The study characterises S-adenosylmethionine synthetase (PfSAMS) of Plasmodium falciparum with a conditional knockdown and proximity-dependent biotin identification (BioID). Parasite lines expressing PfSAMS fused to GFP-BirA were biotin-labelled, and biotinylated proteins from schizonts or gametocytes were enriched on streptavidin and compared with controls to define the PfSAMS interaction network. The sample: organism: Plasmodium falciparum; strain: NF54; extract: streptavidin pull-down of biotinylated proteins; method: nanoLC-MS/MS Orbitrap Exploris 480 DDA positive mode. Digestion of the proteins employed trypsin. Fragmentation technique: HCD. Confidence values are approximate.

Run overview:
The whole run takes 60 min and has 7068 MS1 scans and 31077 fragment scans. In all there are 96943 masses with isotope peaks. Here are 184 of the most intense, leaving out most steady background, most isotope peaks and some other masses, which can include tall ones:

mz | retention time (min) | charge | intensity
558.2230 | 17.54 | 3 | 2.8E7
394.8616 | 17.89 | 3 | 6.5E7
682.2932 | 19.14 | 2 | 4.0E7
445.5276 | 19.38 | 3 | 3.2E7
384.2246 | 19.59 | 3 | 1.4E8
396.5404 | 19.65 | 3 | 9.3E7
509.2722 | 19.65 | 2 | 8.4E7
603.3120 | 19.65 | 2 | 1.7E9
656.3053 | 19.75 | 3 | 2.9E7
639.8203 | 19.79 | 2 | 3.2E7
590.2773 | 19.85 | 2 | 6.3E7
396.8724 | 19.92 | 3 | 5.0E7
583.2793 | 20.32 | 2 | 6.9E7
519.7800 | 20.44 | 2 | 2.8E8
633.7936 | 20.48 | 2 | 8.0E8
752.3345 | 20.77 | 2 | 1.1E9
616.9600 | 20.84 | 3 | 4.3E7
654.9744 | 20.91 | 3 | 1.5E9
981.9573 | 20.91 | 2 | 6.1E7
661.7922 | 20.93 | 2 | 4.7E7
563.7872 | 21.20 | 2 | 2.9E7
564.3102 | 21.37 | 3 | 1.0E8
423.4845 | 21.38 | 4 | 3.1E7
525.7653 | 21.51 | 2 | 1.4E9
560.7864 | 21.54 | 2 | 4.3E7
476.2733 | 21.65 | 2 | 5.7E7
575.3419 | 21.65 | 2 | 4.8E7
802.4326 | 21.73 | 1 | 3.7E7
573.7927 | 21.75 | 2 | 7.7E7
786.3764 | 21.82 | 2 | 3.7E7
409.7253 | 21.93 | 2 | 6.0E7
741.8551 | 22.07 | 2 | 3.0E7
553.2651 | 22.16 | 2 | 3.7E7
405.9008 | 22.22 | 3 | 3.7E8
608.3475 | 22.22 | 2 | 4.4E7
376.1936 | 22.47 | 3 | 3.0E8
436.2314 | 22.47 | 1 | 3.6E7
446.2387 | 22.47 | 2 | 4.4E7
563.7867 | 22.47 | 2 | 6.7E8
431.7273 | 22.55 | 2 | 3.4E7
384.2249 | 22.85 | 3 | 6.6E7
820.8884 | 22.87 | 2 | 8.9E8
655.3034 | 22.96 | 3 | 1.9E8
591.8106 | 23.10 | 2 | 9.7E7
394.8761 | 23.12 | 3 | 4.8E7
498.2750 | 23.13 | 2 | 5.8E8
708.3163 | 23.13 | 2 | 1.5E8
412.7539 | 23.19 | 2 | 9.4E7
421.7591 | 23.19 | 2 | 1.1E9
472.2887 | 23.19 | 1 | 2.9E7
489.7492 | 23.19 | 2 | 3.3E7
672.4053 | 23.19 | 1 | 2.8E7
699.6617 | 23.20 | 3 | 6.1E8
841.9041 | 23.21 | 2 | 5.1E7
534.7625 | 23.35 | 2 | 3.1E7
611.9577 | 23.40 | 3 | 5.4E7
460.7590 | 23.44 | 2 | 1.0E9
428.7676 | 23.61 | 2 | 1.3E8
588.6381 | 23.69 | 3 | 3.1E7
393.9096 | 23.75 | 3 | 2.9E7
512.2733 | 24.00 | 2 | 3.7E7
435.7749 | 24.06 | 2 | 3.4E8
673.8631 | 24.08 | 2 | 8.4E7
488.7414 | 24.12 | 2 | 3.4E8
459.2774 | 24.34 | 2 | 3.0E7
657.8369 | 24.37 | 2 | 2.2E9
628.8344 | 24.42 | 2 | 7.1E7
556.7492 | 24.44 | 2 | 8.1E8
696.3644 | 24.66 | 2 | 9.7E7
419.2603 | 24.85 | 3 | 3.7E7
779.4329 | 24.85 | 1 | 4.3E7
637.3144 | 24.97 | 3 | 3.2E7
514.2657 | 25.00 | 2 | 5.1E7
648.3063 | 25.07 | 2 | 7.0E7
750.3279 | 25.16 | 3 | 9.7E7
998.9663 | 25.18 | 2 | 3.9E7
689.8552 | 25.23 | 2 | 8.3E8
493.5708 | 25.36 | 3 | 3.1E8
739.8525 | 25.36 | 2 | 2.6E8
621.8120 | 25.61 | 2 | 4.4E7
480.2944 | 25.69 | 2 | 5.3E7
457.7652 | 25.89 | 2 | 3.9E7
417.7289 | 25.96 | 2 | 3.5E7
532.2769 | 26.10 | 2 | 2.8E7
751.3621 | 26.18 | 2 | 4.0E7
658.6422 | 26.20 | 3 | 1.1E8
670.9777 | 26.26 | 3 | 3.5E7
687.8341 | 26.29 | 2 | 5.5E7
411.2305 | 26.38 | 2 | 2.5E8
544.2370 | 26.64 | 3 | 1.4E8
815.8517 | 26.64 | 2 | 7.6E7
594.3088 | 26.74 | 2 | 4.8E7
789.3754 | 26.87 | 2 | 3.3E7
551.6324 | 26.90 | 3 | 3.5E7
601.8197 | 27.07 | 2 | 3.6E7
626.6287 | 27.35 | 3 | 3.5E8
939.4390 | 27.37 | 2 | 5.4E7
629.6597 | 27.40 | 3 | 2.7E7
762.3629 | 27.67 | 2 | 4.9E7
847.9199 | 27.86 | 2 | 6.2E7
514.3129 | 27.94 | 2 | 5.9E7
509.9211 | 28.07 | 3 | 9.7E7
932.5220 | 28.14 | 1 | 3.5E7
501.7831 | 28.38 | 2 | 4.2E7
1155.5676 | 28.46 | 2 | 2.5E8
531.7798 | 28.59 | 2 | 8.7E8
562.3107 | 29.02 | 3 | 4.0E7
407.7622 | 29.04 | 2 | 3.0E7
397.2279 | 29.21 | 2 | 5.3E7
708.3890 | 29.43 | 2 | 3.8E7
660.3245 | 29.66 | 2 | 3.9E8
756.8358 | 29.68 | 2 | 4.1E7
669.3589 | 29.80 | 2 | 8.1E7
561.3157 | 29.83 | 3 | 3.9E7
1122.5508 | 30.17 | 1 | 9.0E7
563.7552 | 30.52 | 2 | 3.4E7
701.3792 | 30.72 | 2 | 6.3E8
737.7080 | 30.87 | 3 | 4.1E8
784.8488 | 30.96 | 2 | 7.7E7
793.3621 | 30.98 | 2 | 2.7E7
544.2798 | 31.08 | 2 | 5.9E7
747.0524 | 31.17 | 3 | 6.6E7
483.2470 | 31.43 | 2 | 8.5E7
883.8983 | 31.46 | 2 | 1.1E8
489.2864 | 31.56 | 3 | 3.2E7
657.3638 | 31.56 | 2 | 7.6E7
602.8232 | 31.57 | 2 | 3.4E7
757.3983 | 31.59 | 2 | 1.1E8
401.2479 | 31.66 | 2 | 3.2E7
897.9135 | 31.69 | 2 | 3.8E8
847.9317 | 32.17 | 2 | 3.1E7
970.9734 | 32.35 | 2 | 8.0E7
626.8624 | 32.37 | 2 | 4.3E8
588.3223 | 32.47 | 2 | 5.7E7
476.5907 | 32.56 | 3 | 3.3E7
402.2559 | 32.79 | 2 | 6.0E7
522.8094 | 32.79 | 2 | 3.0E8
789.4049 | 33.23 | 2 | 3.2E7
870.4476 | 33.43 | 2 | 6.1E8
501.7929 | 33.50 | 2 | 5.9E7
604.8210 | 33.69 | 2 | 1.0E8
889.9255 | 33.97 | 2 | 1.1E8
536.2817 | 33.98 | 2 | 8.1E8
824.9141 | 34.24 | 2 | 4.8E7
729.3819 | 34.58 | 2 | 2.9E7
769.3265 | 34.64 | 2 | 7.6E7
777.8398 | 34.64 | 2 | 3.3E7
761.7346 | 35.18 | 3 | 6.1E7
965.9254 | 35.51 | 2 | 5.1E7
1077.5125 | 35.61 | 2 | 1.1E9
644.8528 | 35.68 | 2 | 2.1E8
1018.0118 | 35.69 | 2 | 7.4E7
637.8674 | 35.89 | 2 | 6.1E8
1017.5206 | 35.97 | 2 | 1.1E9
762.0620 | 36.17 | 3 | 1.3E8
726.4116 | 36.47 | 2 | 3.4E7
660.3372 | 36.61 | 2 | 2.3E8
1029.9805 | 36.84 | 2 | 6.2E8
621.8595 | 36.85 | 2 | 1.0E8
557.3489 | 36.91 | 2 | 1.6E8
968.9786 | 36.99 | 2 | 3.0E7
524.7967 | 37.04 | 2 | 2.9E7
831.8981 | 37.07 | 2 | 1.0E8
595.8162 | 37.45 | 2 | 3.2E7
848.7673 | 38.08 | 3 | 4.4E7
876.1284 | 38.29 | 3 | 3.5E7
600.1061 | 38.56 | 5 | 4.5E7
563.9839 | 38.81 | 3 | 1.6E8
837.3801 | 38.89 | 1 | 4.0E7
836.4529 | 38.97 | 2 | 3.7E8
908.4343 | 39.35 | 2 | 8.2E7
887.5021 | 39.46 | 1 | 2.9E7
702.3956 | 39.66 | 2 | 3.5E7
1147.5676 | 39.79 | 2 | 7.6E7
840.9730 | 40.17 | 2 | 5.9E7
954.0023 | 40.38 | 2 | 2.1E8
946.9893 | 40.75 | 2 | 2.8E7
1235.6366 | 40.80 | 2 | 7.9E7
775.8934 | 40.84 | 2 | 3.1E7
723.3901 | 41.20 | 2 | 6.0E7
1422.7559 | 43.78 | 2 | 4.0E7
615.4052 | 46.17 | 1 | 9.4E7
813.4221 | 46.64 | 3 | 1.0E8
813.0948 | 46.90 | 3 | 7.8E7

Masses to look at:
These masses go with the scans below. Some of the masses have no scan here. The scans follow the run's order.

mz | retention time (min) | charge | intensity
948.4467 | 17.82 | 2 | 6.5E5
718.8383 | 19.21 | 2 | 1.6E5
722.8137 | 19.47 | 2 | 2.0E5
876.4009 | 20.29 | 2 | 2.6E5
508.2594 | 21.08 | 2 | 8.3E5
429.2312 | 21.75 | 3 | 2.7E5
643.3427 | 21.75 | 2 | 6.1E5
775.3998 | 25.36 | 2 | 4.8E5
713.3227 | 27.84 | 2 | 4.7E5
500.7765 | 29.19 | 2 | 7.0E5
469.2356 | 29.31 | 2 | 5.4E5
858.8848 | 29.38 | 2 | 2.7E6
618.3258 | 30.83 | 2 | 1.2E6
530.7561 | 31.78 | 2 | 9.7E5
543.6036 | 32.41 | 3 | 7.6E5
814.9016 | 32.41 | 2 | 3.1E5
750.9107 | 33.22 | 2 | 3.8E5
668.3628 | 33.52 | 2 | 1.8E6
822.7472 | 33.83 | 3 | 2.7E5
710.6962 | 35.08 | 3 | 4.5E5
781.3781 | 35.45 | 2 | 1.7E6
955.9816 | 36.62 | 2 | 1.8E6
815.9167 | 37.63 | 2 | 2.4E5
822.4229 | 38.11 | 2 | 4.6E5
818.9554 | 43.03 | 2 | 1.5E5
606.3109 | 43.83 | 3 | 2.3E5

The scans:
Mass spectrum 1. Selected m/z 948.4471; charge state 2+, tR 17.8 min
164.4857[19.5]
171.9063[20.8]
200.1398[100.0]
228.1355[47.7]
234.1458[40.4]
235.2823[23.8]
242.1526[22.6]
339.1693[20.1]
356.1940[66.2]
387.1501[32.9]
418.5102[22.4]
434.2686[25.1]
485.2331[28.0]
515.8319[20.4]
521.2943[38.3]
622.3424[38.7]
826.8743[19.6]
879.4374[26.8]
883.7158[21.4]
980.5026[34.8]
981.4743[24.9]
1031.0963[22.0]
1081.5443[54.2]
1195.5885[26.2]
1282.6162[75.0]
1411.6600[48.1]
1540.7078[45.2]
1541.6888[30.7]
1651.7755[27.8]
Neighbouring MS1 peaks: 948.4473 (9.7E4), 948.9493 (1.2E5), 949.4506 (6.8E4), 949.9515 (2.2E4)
Ions assigned:
200.1398,a2
228.1355,b2
234.1458,y2
242.1526,int LQ
339.1693,b3-17
356.1940,b3
387.1501,int QEE
434.2686,y4
485.2331,b4
521.2943,y5
622.3424,y6
879.4374,y8
980.5026,y9
1081.5443,y10
1195.5885,y11
1282.6162,y12
1411.6600,y13
1540.7078,y14
Proposed sequence: NLQEESNTTEQTSSLSK, confident, 99%

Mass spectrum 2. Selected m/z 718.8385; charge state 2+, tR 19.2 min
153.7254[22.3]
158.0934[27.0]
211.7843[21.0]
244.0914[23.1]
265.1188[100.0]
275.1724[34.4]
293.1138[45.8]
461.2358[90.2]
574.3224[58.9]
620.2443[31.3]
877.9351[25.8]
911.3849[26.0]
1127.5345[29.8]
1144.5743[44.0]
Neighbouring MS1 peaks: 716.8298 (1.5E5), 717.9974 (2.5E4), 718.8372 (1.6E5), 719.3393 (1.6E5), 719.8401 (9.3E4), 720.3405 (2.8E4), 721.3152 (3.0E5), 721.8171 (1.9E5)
Ions assigned:
244.0914,int EN
265.1188,a2
275.1724,y2
293.1138,b2
461.2358,y4
574.3224,y5
1127.5345,y10-17
1144.5743,y10
Proposed sequence: YENNNDIIGEQK, probable, 90%

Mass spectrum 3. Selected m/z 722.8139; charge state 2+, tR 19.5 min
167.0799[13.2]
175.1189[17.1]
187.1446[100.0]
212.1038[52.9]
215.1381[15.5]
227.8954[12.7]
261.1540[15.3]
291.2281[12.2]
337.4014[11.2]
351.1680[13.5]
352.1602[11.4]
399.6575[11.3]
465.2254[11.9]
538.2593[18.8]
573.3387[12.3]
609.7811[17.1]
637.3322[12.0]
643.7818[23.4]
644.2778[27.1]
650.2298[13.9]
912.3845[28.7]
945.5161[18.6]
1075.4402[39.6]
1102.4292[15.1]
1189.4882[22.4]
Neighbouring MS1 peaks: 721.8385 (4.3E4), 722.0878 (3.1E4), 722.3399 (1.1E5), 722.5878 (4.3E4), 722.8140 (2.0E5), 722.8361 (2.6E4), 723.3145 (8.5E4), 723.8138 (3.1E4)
Ions assigned:
261.1540,y2
352.1602,b4-18
538.2593,y4
637.3322,y5
912.3845,y7
1075.4402,y8
1189.4882,y9
Proposed sequence: SAPNYC[Carbamidomethyl]DVYNNK, confident, 99%

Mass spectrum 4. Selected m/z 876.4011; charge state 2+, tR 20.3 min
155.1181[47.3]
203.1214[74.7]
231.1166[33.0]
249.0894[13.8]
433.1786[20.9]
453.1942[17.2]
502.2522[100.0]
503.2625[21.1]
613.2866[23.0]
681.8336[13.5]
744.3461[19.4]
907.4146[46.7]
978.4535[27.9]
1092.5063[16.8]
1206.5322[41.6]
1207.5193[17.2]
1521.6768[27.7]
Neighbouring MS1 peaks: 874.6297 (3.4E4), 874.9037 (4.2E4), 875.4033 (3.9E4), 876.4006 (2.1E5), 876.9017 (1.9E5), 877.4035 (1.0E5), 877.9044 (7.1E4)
Ions assigned:
203.1214,a2
231.1166,b2
433.1786,b4
502.2522,y4
613.2866,y5-17
744.3461,y6
907.4146,y7
978.4535,y8
1092.5063,y9
1206.5322,y10
1521.6768,y13
Proposed sequence: VMSDINNAYNQPEEK, confident, 99%

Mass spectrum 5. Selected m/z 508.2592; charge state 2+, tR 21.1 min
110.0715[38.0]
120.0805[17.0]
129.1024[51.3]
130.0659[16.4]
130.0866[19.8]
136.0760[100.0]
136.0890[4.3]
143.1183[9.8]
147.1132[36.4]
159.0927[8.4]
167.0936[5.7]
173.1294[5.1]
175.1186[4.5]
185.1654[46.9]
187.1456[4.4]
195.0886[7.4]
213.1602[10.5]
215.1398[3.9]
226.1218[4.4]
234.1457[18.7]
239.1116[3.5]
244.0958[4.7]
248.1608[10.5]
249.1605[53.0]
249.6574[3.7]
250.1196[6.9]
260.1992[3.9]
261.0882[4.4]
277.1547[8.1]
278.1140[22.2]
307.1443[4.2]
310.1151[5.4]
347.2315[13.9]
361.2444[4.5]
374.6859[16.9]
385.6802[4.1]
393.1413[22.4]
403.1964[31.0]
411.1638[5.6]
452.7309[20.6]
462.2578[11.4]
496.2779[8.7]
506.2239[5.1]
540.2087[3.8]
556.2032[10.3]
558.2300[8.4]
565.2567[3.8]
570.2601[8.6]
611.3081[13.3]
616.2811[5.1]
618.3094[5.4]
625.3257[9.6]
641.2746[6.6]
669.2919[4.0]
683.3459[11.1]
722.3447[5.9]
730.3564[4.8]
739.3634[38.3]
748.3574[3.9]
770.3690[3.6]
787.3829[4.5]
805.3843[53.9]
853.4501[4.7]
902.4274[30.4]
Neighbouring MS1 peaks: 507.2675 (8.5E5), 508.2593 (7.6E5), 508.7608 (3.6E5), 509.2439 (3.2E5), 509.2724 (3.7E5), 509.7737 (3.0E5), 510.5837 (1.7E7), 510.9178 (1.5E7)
Ions assigned:
129.1024,y1-18
130.0866,y1-17
136.0760,imm(Y)
147.1132,y1
234.1457,y2
249.1605,a2
277.1547,b2
347.2315,y3
393.1413,int NYD
462.2578,y4
506.2239,int NYDI
556.2032,int YNYD
625.3257,y5
669.2919,b5
722.3447,y6-17
739.3634,y6
902.4274,y7
Proposed sequence: IYNYDISK, confident, 99%

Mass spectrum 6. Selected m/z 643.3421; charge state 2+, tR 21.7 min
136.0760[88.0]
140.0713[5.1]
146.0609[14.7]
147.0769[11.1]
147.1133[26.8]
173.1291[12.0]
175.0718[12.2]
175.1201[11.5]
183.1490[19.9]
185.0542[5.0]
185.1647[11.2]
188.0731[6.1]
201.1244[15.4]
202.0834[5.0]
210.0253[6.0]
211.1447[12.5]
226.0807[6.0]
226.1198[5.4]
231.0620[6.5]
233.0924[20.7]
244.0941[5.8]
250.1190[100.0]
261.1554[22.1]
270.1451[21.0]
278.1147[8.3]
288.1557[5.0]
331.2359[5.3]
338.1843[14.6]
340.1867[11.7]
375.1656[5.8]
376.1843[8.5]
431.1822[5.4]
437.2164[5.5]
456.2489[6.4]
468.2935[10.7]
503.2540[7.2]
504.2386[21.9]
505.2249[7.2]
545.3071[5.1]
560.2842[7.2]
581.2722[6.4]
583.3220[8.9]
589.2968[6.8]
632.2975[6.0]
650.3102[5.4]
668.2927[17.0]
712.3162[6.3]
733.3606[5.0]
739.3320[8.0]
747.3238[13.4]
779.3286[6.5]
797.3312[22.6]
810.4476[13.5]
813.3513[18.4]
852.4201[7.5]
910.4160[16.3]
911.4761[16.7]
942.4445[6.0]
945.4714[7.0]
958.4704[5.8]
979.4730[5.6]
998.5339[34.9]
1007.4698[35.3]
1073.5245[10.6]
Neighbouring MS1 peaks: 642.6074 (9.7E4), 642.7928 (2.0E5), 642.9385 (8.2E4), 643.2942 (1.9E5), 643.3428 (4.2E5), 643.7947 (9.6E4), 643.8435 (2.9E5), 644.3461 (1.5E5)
Ions assigned:
147.0769,a2
147.1133,y1
175.0718,b2
270.1451,b3-18
288.1557,b3
331.2359,y3
456.2489,y8^2
468.2935,y4
583.3220,y5
810.4476,y7
998.5339,y9
Proposed sequence: SSLSTNIDHAIK, confident, 99%
Probably mixed in: NYPLEYEDNK, 2+, precursor 642.79. Ions: y2 261.1554, b2 278.1147, b3 375.1656, y3 376.1843, y4 505.2249, y5 668.2927, y6 797.3312, y7 910.4160, y8 1007.4698

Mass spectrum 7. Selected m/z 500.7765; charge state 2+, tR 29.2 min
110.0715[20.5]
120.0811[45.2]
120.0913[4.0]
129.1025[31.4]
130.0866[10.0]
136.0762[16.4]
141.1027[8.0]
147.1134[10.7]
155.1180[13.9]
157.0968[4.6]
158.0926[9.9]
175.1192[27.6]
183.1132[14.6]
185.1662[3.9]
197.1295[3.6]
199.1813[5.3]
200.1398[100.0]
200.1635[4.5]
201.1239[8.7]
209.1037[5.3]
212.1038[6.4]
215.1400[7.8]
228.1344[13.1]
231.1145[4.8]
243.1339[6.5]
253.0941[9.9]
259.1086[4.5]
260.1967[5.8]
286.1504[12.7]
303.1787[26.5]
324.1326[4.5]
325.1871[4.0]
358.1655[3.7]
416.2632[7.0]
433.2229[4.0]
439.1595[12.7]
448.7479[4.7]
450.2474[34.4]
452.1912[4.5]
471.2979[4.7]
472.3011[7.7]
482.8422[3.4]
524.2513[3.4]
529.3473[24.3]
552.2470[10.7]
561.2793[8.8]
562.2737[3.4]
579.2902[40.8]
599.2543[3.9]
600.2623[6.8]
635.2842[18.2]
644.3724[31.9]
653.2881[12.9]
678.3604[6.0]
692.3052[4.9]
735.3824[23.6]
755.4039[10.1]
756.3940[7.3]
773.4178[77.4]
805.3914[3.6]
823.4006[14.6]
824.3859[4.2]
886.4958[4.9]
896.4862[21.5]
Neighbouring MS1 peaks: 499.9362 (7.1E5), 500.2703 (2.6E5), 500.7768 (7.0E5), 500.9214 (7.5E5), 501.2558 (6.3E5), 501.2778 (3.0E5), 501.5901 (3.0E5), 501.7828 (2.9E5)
Ions assigned:
158.0926,y1-17
175.1192,y1
200.1398,a2
228.1344,b2
286.1504,y2-17
303.1787,y2
416.2632,y3
529.3473,y4
644.3724,y5
755.4039,y6-18
756.3940,y6-17
773.4178,y6
886.4958,y7
Proposed sequence: NIEDLLQR, confident, 99%
Probably mixed in: ADHDLTIGVEFGAR, 3+, precursor 500.92. Ions: b3 324.1326, b4 439.1595, y4 450.2474, y5 579.2902, b6 653.2881, y6 678.3604, y7 735.3824, b8 823.4006

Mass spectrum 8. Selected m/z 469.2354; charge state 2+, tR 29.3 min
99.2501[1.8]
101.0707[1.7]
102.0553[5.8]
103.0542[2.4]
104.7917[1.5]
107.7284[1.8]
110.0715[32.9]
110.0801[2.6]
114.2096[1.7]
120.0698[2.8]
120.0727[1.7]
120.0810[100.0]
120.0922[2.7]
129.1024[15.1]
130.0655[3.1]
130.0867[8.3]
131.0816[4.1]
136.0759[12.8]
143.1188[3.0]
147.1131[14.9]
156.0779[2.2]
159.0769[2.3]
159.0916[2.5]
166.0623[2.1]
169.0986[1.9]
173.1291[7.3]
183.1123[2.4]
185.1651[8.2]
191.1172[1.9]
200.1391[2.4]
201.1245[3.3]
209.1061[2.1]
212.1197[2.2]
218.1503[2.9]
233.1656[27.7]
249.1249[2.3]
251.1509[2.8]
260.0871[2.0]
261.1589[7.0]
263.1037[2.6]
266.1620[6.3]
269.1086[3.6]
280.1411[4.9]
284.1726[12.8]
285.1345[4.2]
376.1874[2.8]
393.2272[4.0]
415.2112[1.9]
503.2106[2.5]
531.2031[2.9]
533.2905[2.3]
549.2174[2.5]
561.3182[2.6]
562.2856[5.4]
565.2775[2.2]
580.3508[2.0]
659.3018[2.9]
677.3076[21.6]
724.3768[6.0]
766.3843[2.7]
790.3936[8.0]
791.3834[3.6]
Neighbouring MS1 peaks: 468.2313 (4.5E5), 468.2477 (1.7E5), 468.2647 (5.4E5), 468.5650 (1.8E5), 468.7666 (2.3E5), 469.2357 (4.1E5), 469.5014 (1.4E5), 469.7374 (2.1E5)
Ions assigned:
110.0715,imm(H)
120.0810,imm(F)
129.1024,y1-18
130.0867,y1-17
147.1131,y1
233.1656,a2
261.1589,b2
263.1037,int DF
266.1620,y2-18
269.1086,int MH
284.1726,y2
376.1874,b3
415.2112,y3
531.2031,int DFMH
562.2856,y4
659.3018,y5-18
677.3076,y5
790.3936,y6
Proposed sequence: FLDFMHK, confident, 99%

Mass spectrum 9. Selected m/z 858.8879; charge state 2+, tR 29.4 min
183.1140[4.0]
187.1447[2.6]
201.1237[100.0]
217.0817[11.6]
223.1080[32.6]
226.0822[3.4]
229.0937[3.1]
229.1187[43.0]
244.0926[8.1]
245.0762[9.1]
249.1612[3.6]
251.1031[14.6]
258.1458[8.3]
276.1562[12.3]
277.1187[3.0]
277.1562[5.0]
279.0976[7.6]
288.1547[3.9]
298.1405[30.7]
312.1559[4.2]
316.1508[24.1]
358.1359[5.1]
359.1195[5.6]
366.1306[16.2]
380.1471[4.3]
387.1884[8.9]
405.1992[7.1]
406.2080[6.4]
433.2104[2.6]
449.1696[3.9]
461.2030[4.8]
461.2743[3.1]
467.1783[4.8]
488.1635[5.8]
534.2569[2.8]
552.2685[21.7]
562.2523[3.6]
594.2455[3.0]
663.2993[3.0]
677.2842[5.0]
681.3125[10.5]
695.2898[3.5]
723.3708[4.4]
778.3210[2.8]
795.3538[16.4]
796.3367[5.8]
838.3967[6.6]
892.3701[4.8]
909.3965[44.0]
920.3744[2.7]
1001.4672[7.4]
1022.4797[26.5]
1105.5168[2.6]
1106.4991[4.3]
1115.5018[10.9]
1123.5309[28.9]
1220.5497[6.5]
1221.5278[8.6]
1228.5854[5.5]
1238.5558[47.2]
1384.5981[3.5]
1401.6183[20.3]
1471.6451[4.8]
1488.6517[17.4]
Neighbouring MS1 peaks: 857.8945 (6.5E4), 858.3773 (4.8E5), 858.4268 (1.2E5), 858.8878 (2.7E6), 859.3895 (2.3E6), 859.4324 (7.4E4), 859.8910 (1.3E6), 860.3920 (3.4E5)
Ions assigned:
201.1237,a2
217.0817,int DT
223.1080,int SY-28
226.0822,int NE-18
229.0937,int NN
229.1187,b2
244.0926,int NE
251.1031,int SY
258.1458,y2-18
276.1562,y2
277.1187,int EF
279.0976,int YD
288.1547,a3
298.1405,b3-18
316.1508,b3
358.1359,int NNE
366.1306,int SYD
380.1471,int YDT
387.1884,y3-18
405.1992,y3
461.2030,b4-18
467.1783,int SYDT
534.2569,y4-18
552.2685,y4
594.2455,b5
663.2993,y5-18
677.2842,b6-18
681.3125,y5
695.2898,b6
778.3210,y6-17
795.3538,y6
892.3701,y7-17
909.3965,y7
1022.4797,y8
1105.5168,y9-18
1106.4991,y9-17
1123.5309,y9
1220.5497,y10-18
1221.5278,y10-17
1238.5558,y10
1384.5981,y11-17
1401.6183,y11
1488.6517,y12
Proposed sequence: DLSYDTLNNEFEEK, confident, 99%
Probably mixed in: DENELNYDFDNSLK, 2+, precursor 858.38. Ions: b2 245.0762, b3 359.1195, y4 461.2743, b4 488.1635, y6 723.3708, y7 838.3967, y9 1115.5018, y10 1228.5854

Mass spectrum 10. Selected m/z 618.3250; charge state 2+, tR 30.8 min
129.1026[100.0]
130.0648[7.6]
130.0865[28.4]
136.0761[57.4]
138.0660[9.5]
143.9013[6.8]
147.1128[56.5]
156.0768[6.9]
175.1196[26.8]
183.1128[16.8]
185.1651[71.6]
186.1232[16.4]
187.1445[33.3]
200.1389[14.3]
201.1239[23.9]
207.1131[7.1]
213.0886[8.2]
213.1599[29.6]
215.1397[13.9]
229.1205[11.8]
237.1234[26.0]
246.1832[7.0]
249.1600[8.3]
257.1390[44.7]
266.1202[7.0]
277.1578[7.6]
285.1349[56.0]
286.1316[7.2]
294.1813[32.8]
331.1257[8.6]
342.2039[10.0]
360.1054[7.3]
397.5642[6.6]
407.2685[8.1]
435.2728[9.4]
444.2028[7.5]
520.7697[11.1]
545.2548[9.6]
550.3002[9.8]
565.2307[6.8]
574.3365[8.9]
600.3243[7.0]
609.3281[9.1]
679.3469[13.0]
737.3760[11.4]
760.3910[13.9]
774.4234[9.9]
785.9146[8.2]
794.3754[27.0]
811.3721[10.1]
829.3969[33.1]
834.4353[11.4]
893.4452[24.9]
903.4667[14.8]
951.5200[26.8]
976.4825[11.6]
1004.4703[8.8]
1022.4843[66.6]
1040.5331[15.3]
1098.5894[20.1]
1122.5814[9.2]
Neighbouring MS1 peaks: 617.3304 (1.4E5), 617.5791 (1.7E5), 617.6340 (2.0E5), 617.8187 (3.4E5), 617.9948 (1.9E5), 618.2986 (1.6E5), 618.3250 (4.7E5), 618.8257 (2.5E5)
Ions assigned:
129.1026,y1-18
130.0865,y1-17
147.1128,y1
257.1390,a2
277.1578,y2-17
285.1349,b2
294.1813,y2
331.1257,int TND
407.2685,y3
600.3243,b5
609.3281,parent-18^2
737.3760,y6
811.3721,b7-18
829.3969,b7
951.5200,y8
1098.5894,y9
Proposed sequence: HFTLTNDIFK, confident, 99%

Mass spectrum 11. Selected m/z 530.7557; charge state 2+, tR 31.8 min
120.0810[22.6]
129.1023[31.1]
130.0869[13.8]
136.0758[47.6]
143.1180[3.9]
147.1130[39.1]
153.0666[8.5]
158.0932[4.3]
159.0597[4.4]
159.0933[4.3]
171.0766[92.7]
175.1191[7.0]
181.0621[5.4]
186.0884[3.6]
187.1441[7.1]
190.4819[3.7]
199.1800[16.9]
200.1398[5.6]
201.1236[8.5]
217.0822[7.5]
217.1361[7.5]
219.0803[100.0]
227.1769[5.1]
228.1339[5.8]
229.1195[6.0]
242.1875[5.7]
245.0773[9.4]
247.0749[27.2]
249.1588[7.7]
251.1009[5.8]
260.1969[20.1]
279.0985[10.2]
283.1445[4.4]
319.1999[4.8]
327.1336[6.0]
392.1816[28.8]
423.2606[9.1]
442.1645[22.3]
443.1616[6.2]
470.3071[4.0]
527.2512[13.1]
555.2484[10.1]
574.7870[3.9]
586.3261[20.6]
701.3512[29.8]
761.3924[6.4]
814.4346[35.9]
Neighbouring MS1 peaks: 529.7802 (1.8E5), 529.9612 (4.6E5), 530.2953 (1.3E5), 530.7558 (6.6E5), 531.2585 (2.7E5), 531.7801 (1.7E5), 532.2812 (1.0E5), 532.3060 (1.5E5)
Ions assigned:
129.1023,y1-18
130.0869,y1-17
136.0758,imm(Y)
147.1130,y1
201.1236,int LD-28
219.0803,a2
229.1195,int LD
242.1875,y2-18
247.0749,b2
251.1009,int DY-28
260.1969,y2
279.0985,int DY
327.1336,int YY
392.1816,int LDY
423.2606,y3
442.1645,int DYY
555.2484,int LDYY
586.3261,y4
701.3512,y5
814.4346,y6
Proposed sequence: DMLDYYIK, confident, 99%

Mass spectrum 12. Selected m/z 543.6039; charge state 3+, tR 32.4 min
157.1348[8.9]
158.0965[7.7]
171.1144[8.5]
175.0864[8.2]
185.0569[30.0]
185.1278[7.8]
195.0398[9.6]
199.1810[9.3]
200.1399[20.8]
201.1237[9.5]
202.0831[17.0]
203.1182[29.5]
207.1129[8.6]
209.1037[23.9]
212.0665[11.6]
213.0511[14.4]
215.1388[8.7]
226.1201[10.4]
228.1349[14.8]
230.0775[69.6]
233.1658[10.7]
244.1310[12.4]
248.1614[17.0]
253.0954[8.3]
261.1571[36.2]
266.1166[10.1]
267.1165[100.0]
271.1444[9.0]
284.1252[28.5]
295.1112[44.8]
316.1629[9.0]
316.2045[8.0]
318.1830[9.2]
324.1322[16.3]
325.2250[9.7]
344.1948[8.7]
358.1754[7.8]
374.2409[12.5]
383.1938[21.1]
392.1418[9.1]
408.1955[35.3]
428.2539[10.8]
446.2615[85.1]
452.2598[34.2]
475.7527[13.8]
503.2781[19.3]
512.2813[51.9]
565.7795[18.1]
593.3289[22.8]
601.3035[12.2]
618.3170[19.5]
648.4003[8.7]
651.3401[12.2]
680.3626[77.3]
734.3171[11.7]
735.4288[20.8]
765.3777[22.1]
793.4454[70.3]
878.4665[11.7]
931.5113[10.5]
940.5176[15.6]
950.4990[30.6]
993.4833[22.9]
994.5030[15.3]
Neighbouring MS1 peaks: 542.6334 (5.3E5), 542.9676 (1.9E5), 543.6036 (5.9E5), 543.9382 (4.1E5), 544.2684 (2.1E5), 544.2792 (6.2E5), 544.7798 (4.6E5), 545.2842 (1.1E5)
Ions assigned:
202.0831,a2
212.0665,b2-18
213.0511,b2-17
230.0775,b2
244.1310,y2-17
261.1571,y2
324.1322,int AHD
374.2409,y3
383.1938,y6^2
503.2781,y4
565.7795,y9^2
601.3035,y10^2
618.3170,y5
734.3171,b7-17
765.3777,y6
878.4665,y7
993.4833,y8
Proposed sequence: DNVVAHDIFDEINK, confident, 99%
Probably mixed in: M[Oxidation]FLSFPTTK, 2+, precursor 544.28. Ions: y2 248.1614, b2 295.1112, b3 408.1955, y4 446.2615, y5 593.3289, y6 680.3626, y7 793.4454, y8 940.5176

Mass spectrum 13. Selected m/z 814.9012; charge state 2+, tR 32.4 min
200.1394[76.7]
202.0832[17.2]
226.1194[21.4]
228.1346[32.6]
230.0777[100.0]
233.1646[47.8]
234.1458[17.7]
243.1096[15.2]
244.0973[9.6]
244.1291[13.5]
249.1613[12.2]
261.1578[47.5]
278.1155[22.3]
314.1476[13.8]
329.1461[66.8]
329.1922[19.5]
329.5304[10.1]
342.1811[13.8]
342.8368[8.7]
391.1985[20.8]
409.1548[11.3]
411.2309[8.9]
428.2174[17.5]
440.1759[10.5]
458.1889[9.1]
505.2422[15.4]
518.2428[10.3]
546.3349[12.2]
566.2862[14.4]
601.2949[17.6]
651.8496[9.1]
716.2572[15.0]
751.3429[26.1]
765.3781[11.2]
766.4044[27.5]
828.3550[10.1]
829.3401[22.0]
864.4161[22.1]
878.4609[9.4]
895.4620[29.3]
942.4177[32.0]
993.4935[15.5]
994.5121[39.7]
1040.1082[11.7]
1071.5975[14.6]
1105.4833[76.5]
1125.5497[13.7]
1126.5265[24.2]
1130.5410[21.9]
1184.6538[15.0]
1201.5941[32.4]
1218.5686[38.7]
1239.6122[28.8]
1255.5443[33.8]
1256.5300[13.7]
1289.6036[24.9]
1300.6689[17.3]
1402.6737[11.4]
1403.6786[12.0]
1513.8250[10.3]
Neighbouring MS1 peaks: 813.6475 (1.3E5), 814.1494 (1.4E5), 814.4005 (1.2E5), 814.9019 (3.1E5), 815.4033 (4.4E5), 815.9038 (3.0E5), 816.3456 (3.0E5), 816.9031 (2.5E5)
Same neutral mass as scan 12, at another charge and at about the same time. The peaks in common include scan 12's b2, y2, y6, y7, y8 and y10^2.
Ions assigned:
202.0832,a2
230.0777,b2
244.1291,y2-17
261.1578,y2
329.1461,b3
428.2174,b4
601.2949,y10^2
751.3429,b7
765.3781,y6
864.4161,b8
878.4609,y7
993.4935,y8
1126.5265,b10
1130.5410,y9
1201.5941,y10
1255.5443,b11
1300.6689,y11
Proposed sequence: DNVVAHDIFDEINK, confident, 99%

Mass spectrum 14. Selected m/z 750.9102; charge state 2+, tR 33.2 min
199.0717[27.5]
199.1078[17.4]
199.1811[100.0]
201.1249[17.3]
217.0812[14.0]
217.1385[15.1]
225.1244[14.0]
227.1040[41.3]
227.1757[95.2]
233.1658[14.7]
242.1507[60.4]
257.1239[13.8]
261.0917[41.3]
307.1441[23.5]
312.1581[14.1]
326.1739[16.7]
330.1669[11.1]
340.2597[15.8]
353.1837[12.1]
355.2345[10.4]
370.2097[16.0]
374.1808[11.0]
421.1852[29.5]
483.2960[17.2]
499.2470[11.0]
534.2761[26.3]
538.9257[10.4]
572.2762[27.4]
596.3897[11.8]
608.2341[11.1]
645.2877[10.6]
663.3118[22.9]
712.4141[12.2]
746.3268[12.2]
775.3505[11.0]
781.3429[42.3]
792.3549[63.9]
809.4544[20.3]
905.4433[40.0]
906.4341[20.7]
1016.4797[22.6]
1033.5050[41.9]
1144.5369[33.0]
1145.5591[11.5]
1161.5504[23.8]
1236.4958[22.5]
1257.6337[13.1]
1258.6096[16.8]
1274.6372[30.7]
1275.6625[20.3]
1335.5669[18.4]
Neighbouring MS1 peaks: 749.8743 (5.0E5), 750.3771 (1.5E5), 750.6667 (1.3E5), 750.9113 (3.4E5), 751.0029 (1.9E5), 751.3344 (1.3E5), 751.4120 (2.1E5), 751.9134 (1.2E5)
Ions assigned:
199.1811,a2
227.1757,b2
242.1507,int LQ
257.1239,int QQ
307.1441,y2
340.2597,b3
355.2345,int LLQ
370.2097,int LQQ
421.1852,y3
483.2960,int LLQQ
534.2761,y4
572.2762,y9-18^2
663.3118,y5
792.3549,y6
905.4433,y7
1016.4797,y8-17
1033.5050,y8
1144.5369,y9-17
1161.5504,y9
1257.6337,y10-17
1274.6372,y10
Proposed sequence: ILLQQIEELNC[Carbamidomethyl]K, confident, 99%

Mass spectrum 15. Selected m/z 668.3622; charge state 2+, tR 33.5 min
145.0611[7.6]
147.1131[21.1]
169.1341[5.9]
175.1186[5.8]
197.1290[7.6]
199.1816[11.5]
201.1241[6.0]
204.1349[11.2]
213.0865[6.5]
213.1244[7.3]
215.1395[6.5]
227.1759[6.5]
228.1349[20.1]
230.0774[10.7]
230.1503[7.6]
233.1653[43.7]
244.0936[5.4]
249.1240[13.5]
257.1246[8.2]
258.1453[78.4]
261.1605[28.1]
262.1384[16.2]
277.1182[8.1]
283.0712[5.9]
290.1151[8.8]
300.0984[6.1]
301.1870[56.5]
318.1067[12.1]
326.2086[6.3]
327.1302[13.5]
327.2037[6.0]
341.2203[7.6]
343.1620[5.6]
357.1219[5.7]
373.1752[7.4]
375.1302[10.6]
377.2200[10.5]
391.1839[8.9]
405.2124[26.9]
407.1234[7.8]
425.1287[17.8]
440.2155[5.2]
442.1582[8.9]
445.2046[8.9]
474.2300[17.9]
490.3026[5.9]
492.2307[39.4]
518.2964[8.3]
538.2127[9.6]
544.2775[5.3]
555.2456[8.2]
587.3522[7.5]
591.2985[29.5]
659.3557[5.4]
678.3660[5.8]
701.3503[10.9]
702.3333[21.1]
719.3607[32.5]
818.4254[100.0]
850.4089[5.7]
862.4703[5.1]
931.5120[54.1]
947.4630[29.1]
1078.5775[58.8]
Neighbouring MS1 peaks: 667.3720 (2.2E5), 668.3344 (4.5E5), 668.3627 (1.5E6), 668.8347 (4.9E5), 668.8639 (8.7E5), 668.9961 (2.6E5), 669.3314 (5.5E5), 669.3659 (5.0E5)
Ions assigned:
145.0611,b2
147.1131,y1
201.1241,int VT
228.1349,int VQ
230.1503,a3
233.1653,int IF-28
258.1453,b3
261.1605,int IF
262.1384,y2
327.2037,int VQV
341.2203,int IVQ
373.1752,y3-18
377.2200,a4
391.1839,y3
405.2124,b4
490.3026,a5
492.2307,y4
518.2964,b5
591.2985,y5
659.3557,parent-18^2
701.3503,y6-18
702.3333,y6-17
719.3607,y6
818.4254,y7
931.5120,y8
1078.5775,y9
Proposed sequence: SGIFIVQVTEDK, confident, 99%

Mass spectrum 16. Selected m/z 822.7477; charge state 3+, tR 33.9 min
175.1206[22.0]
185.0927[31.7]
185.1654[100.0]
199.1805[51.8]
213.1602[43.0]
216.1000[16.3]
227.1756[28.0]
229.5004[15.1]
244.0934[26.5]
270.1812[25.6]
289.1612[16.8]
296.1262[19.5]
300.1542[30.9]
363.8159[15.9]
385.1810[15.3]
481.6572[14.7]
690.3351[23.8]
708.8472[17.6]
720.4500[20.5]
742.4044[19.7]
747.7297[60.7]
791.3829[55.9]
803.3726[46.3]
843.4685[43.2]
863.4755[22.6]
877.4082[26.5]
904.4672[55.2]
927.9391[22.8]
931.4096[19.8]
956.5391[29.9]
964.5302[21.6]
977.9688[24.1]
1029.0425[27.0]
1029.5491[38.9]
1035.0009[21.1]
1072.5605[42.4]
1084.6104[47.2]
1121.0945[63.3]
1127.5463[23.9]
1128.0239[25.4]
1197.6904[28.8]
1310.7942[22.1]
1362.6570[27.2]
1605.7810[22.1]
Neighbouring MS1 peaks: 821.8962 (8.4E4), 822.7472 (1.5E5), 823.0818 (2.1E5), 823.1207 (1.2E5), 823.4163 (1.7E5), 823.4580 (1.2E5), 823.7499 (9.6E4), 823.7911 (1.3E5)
Ions assigned:
175.1206,y1
185.1654,a2
213.1602,b2
270.1812,b3
300.1542,int LGE
690.3351,y5
791.3829,y6
803.3726,y13^2
843.4685,b8-18
904.4672,y7
977.9688,y16^2
1127.5463,y19^2
1362.6570,y11
1605.7810,y13
Proposed sequence: VLGELTTFNEDETIITHQYSR, probable, 90%

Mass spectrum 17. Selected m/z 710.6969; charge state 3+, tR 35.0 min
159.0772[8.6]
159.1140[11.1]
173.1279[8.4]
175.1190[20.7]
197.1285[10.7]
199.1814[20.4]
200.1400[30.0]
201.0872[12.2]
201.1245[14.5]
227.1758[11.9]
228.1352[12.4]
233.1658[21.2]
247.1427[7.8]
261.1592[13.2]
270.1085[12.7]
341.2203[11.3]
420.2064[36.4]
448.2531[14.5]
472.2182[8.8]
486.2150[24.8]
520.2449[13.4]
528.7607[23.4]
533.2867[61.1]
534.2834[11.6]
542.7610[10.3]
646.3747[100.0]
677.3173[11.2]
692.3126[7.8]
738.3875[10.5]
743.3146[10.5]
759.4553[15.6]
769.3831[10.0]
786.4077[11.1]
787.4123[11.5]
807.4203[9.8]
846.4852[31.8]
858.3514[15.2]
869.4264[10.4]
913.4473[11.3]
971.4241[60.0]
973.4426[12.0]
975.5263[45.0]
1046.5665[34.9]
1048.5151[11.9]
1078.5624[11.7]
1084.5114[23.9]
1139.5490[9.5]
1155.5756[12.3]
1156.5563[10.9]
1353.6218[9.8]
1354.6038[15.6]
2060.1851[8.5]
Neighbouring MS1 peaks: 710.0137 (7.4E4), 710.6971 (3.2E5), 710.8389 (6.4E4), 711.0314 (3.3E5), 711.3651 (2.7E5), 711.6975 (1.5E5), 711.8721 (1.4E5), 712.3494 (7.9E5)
Ions assigned:
173.1279,int SI-28
175.1190,y1
199.1814,int IL-28
200.1400,int NI-28
201.0872,int AE
201.1245,int SI
227.1758,int IL
228.1352,int NI
233.1658,a2
261.1592,b2
420.2064,y3
486.2150,b8^2
533.2867,y4
542.7610,b9^2
646.3747,y5
677.3173,b12-18^2
759.4553,y6
846.4852,y7
971.4241,b8
975.5263,y8
1046.5665,y9
1084.5114,b9
1353.6218,b12-18
1354.6038,b12-17
Proposed sequence: IFEEHSNNIAESILIMNR, confident, 99%

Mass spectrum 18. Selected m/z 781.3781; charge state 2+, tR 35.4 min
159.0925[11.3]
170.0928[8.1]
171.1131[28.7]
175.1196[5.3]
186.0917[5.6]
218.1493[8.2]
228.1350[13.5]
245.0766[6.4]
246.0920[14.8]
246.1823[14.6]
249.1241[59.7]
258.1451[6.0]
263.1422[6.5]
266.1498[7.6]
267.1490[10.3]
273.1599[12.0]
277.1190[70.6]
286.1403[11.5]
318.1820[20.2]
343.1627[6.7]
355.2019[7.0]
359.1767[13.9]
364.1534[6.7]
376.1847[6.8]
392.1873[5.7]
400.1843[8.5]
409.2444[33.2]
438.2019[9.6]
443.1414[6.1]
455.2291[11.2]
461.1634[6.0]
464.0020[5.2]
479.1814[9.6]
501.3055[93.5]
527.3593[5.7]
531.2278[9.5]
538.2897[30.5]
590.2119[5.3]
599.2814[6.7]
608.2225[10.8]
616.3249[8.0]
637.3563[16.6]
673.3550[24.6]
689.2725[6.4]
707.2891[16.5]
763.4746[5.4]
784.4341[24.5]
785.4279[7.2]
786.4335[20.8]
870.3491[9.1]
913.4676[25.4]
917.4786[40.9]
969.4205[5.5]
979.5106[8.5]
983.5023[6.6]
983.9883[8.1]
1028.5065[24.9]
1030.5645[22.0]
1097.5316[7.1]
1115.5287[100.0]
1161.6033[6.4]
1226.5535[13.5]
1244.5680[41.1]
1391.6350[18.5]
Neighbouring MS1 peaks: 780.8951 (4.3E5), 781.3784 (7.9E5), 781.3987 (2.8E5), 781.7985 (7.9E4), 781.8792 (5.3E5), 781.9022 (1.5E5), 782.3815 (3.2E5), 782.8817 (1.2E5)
Ions assigned:
171.1131,b2
246.1823,y2
318.1820,b3
364.1534,int FES
376.1847,int EFV
409.2444,y3
479.1814,int FESD
538.2897,y4
637.3563,y5
784.4341,y6
913.4676,y7
1028.5065,y8
1097.5316,y9-18
1115.5287,y9
1226.5535,y10-18
1244.5680,y10
1391.6350,y11
Proposed sequence: GIFESDEFVEYVK, confident, 99%
Probably mixed in: GDINMLMLGDPSVAK, 2+, precursor 780.89. Ions: y2 218.1493, b3 286.1403, b4 400.1843, y5 501.3055, b5 531.2278, y7 673.3550, y8 786.4335, y9 917.4786, y10 1030.5645, y11 1161.6033

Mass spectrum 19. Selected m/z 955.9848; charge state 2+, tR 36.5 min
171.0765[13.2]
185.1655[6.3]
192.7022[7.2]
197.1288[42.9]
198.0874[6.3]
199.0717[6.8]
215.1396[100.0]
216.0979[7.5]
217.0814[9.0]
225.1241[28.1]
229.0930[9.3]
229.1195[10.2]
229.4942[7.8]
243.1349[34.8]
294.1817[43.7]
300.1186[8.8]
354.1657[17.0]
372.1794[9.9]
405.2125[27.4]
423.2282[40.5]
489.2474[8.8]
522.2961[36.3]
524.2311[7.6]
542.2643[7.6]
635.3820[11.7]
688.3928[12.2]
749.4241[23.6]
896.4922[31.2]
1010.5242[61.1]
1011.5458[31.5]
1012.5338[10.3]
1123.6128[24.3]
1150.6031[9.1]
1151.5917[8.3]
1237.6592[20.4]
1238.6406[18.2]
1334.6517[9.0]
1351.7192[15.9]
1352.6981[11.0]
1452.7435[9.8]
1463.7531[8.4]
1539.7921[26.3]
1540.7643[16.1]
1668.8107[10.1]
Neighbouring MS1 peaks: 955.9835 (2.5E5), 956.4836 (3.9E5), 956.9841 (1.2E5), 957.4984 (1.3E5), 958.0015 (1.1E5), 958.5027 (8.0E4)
Ions assigned:
198.0874,int TN-18
199.0717,int ES-18
215.1396,a2
216.0979,int TN
217.0814,int ES
225.1241,b2-18
229.0930,int NN
229.1195,int VE
243.1349,b2
294.1817,y2
354.1657,b3-18
372.1794,b3
405.2125,y3-18
423.2282,y3
489.2474,int NLNF
522.2961,y4
635.3820,y5
749.4241,y6
896.4922,y7
1010.5242,y8
1123.6128,y9
1237.6592,y10
1334.6517,y11-17
1351.7192,y11
1452.7435,y12
1539.7921,y13
1668.8107,y14
Proposed sequence: EIESTNNLNFNIVEFK, confident, 99%

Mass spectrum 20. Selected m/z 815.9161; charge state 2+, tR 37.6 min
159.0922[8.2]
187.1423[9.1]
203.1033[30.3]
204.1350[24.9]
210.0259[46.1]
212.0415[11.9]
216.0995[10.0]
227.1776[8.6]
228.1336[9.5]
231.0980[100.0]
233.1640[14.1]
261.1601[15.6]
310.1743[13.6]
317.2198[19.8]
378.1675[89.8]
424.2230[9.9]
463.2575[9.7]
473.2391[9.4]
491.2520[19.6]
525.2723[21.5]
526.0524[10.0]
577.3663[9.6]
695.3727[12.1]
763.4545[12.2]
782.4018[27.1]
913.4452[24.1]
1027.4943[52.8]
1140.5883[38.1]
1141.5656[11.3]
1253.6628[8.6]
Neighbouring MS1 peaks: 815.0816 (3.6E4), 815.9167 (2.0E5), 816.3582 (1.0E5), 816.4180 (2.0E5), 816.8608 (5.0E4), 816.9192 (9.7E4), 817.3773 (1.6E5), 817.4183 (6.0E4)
Ions assigned:
203.1033,a2
216.0995,int TN
227.1776,int LI
228.1336,int IN
231.0980,b2
233.1640,int FL-28
261.1601,int FL
310.1743,y2
378.1675,b3
424.2230,y3
463.2575,a4
473.2391,b4-18
491.2520,b4
525.2723,y4
695.3727,y6
782.4018,y7
913.4452,y8
1027.4943,y9
1140.5883,y10
1253.6628,y11
Proposed sequence: TEFLINMSGLTNYK, confident, 99%

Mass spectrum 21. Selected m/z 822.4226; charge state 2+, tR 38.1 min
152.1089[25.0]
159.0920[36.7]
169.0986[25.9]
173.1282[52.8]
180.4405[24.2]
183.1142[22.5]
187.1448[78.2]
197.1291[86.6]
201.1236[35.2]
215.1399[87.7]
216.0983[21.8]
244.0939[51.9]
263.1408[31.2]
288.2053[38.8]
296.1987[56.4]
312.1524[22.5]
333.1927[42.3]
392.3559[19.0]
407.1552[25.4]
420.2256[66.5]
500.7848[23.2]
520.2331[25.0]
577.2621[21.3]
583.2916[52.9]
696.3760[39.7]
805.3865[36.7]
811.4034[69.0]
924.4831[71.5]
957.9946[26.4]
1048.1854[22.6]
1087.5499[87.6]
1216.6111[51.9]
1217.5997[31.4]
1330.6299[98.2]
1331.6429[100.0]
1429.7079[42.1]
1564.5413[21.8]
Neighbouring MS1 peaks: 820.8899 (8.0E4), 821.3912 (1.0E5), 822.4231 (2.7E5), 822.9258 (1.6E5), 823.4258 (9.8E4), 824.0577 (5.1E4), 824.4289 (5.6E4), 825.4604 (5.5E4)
Ions assigned:
159.0920,imm(W)
173.1282,int TV-28
183.1142,int TV-18
187.1448,a2
197.1291,b2-18
201.1236,int TV
215.1399,b2
216.0983,int NE-28
244.0939,int NE
296.1987,b3-18
333.1927,y2
407.1552,int NEY
420.2256,y3
583.2916,y4
696.3760,y5
811.4034,y6
924.4831,y7
1087.5499,y8
1330.6299,y10
1331.6429,y10+i
1429.7079,y11
Proposed sequence: LTVNEYIDIYSWK, confident, 99%

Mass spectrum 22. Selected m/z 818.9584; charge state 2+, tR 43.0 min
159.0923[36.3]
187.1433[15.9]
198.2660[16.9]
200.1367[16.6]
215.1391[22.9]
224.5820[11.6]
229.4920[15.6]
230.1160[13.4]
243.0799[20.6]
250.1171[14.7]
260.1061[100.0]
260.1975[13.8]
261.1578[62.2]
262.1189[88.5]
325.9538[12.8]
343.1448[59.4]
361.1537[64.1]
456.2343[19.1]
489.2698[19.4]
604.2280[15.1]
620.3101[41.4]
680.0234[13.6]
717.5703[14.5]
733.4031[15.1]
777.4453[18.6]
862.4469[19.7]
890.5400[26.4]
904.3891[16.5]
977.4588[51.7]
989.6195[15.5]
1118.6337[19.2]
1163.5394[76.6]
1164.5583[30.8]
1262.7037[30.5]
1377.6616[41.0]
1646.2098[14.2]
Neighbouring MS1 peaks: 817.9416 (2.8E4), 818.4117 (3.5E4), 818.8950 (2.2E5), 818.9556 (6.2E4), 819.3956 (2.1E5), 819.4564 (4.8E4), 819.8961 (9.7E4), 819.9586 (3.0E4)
Ions assigned:
260.1975,y2
262.1189,b2
777.4453,y6
890.5400,y7
989.6195,y8
1118.6337,y9
1262.7037,y11
Proposed sequence: FNIGSEVIQIEFLK, probable, 90%
Probably mixed in: MQTLWDEIMDINK, 2+, precursor 818.89. Ions: b2 260.1061, y2 261.1578, b3 361.1537, y4 489.2698, y5 620.3101, b7 904.3891, y8 977.4588, y9 1163.5394

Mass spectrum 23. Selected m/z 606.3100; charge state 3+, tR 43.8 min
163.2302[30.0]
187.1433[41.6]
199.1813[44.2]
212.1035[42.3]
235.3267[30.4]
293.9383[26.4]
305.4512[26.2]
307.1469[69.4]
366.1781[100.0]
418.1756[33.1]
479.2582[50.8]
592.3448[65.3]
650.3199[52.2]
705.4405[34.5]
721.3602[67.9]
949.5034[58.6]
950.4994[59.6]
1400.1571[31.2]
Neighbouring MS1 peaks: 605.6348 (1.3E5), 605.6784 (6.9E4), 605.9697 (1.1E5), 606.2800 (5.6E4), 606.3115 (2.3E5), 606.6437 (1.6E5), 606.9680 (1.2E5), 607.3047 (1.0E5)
Ions assigned:
307.1469,y2
366.1781,b3
418.1756,y3-18
479.2582,b4
592.3448,b5
650.3199,y5
705.4405,b6
721.3602,y6
949.5034,b8
950.4994,b8+i
Proposed sequence: DLHIILDEFATLEC[Carbamidomethyl]K, confident, 99%

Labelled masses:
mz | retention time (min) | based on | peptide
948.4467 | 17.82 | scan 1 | NLQEESNTTEQTSSLSK
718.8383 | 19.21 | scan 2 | YENNNDIIGEQK
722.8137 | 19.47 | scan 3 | SAPNYC[Carbamidomethyl]DVYNNK
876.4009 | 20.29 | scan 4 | VMSDINNAYNQPEEK
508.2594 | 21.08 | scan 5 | IYNYDISK
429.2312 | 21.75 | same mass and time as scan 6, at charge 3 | SSLSTNIDHAIK
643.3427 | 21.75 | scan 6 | SSLSTNIDHAIK
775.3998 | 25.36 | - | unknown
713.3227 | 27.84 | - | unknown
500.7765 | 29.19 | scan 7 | NIEDLLQR
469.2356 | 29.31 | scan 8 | FLDFMHK
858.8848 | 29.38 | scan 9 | DLSYDTLNNEFEEK
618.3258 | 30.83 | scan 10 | HFTLTNDIFK
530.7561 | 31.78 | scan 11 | DMLDYYIK
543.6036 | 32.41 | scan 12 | DNVVAHDIFDEINK
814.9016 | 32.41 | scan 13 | DNVVAHDIFDEINK
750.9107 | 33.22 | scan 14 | ILLQQIEELNC[Carbamidomethyl]K
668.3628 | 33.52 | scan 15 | SGIFIVQVTEDK
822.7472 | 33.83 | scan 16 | VLGELTTFNEDETIITHQYSR
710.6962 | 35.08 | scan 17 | IFEEHSNNIAESILIMNR
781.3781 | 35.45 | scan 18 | GIFESDEFVEYVK
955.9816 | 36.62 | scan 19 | EIESTNNLNFNIVEFK
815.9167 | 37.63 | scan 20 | TEFLINMSGLTNYK
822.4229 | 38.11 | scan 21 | LTVNEYIDIYSWK
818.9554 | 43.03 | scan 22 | FNIGSEVIQIEFLK
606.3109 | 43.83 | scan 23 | DLHIILDEFATLEC[Carbamidomethyl]K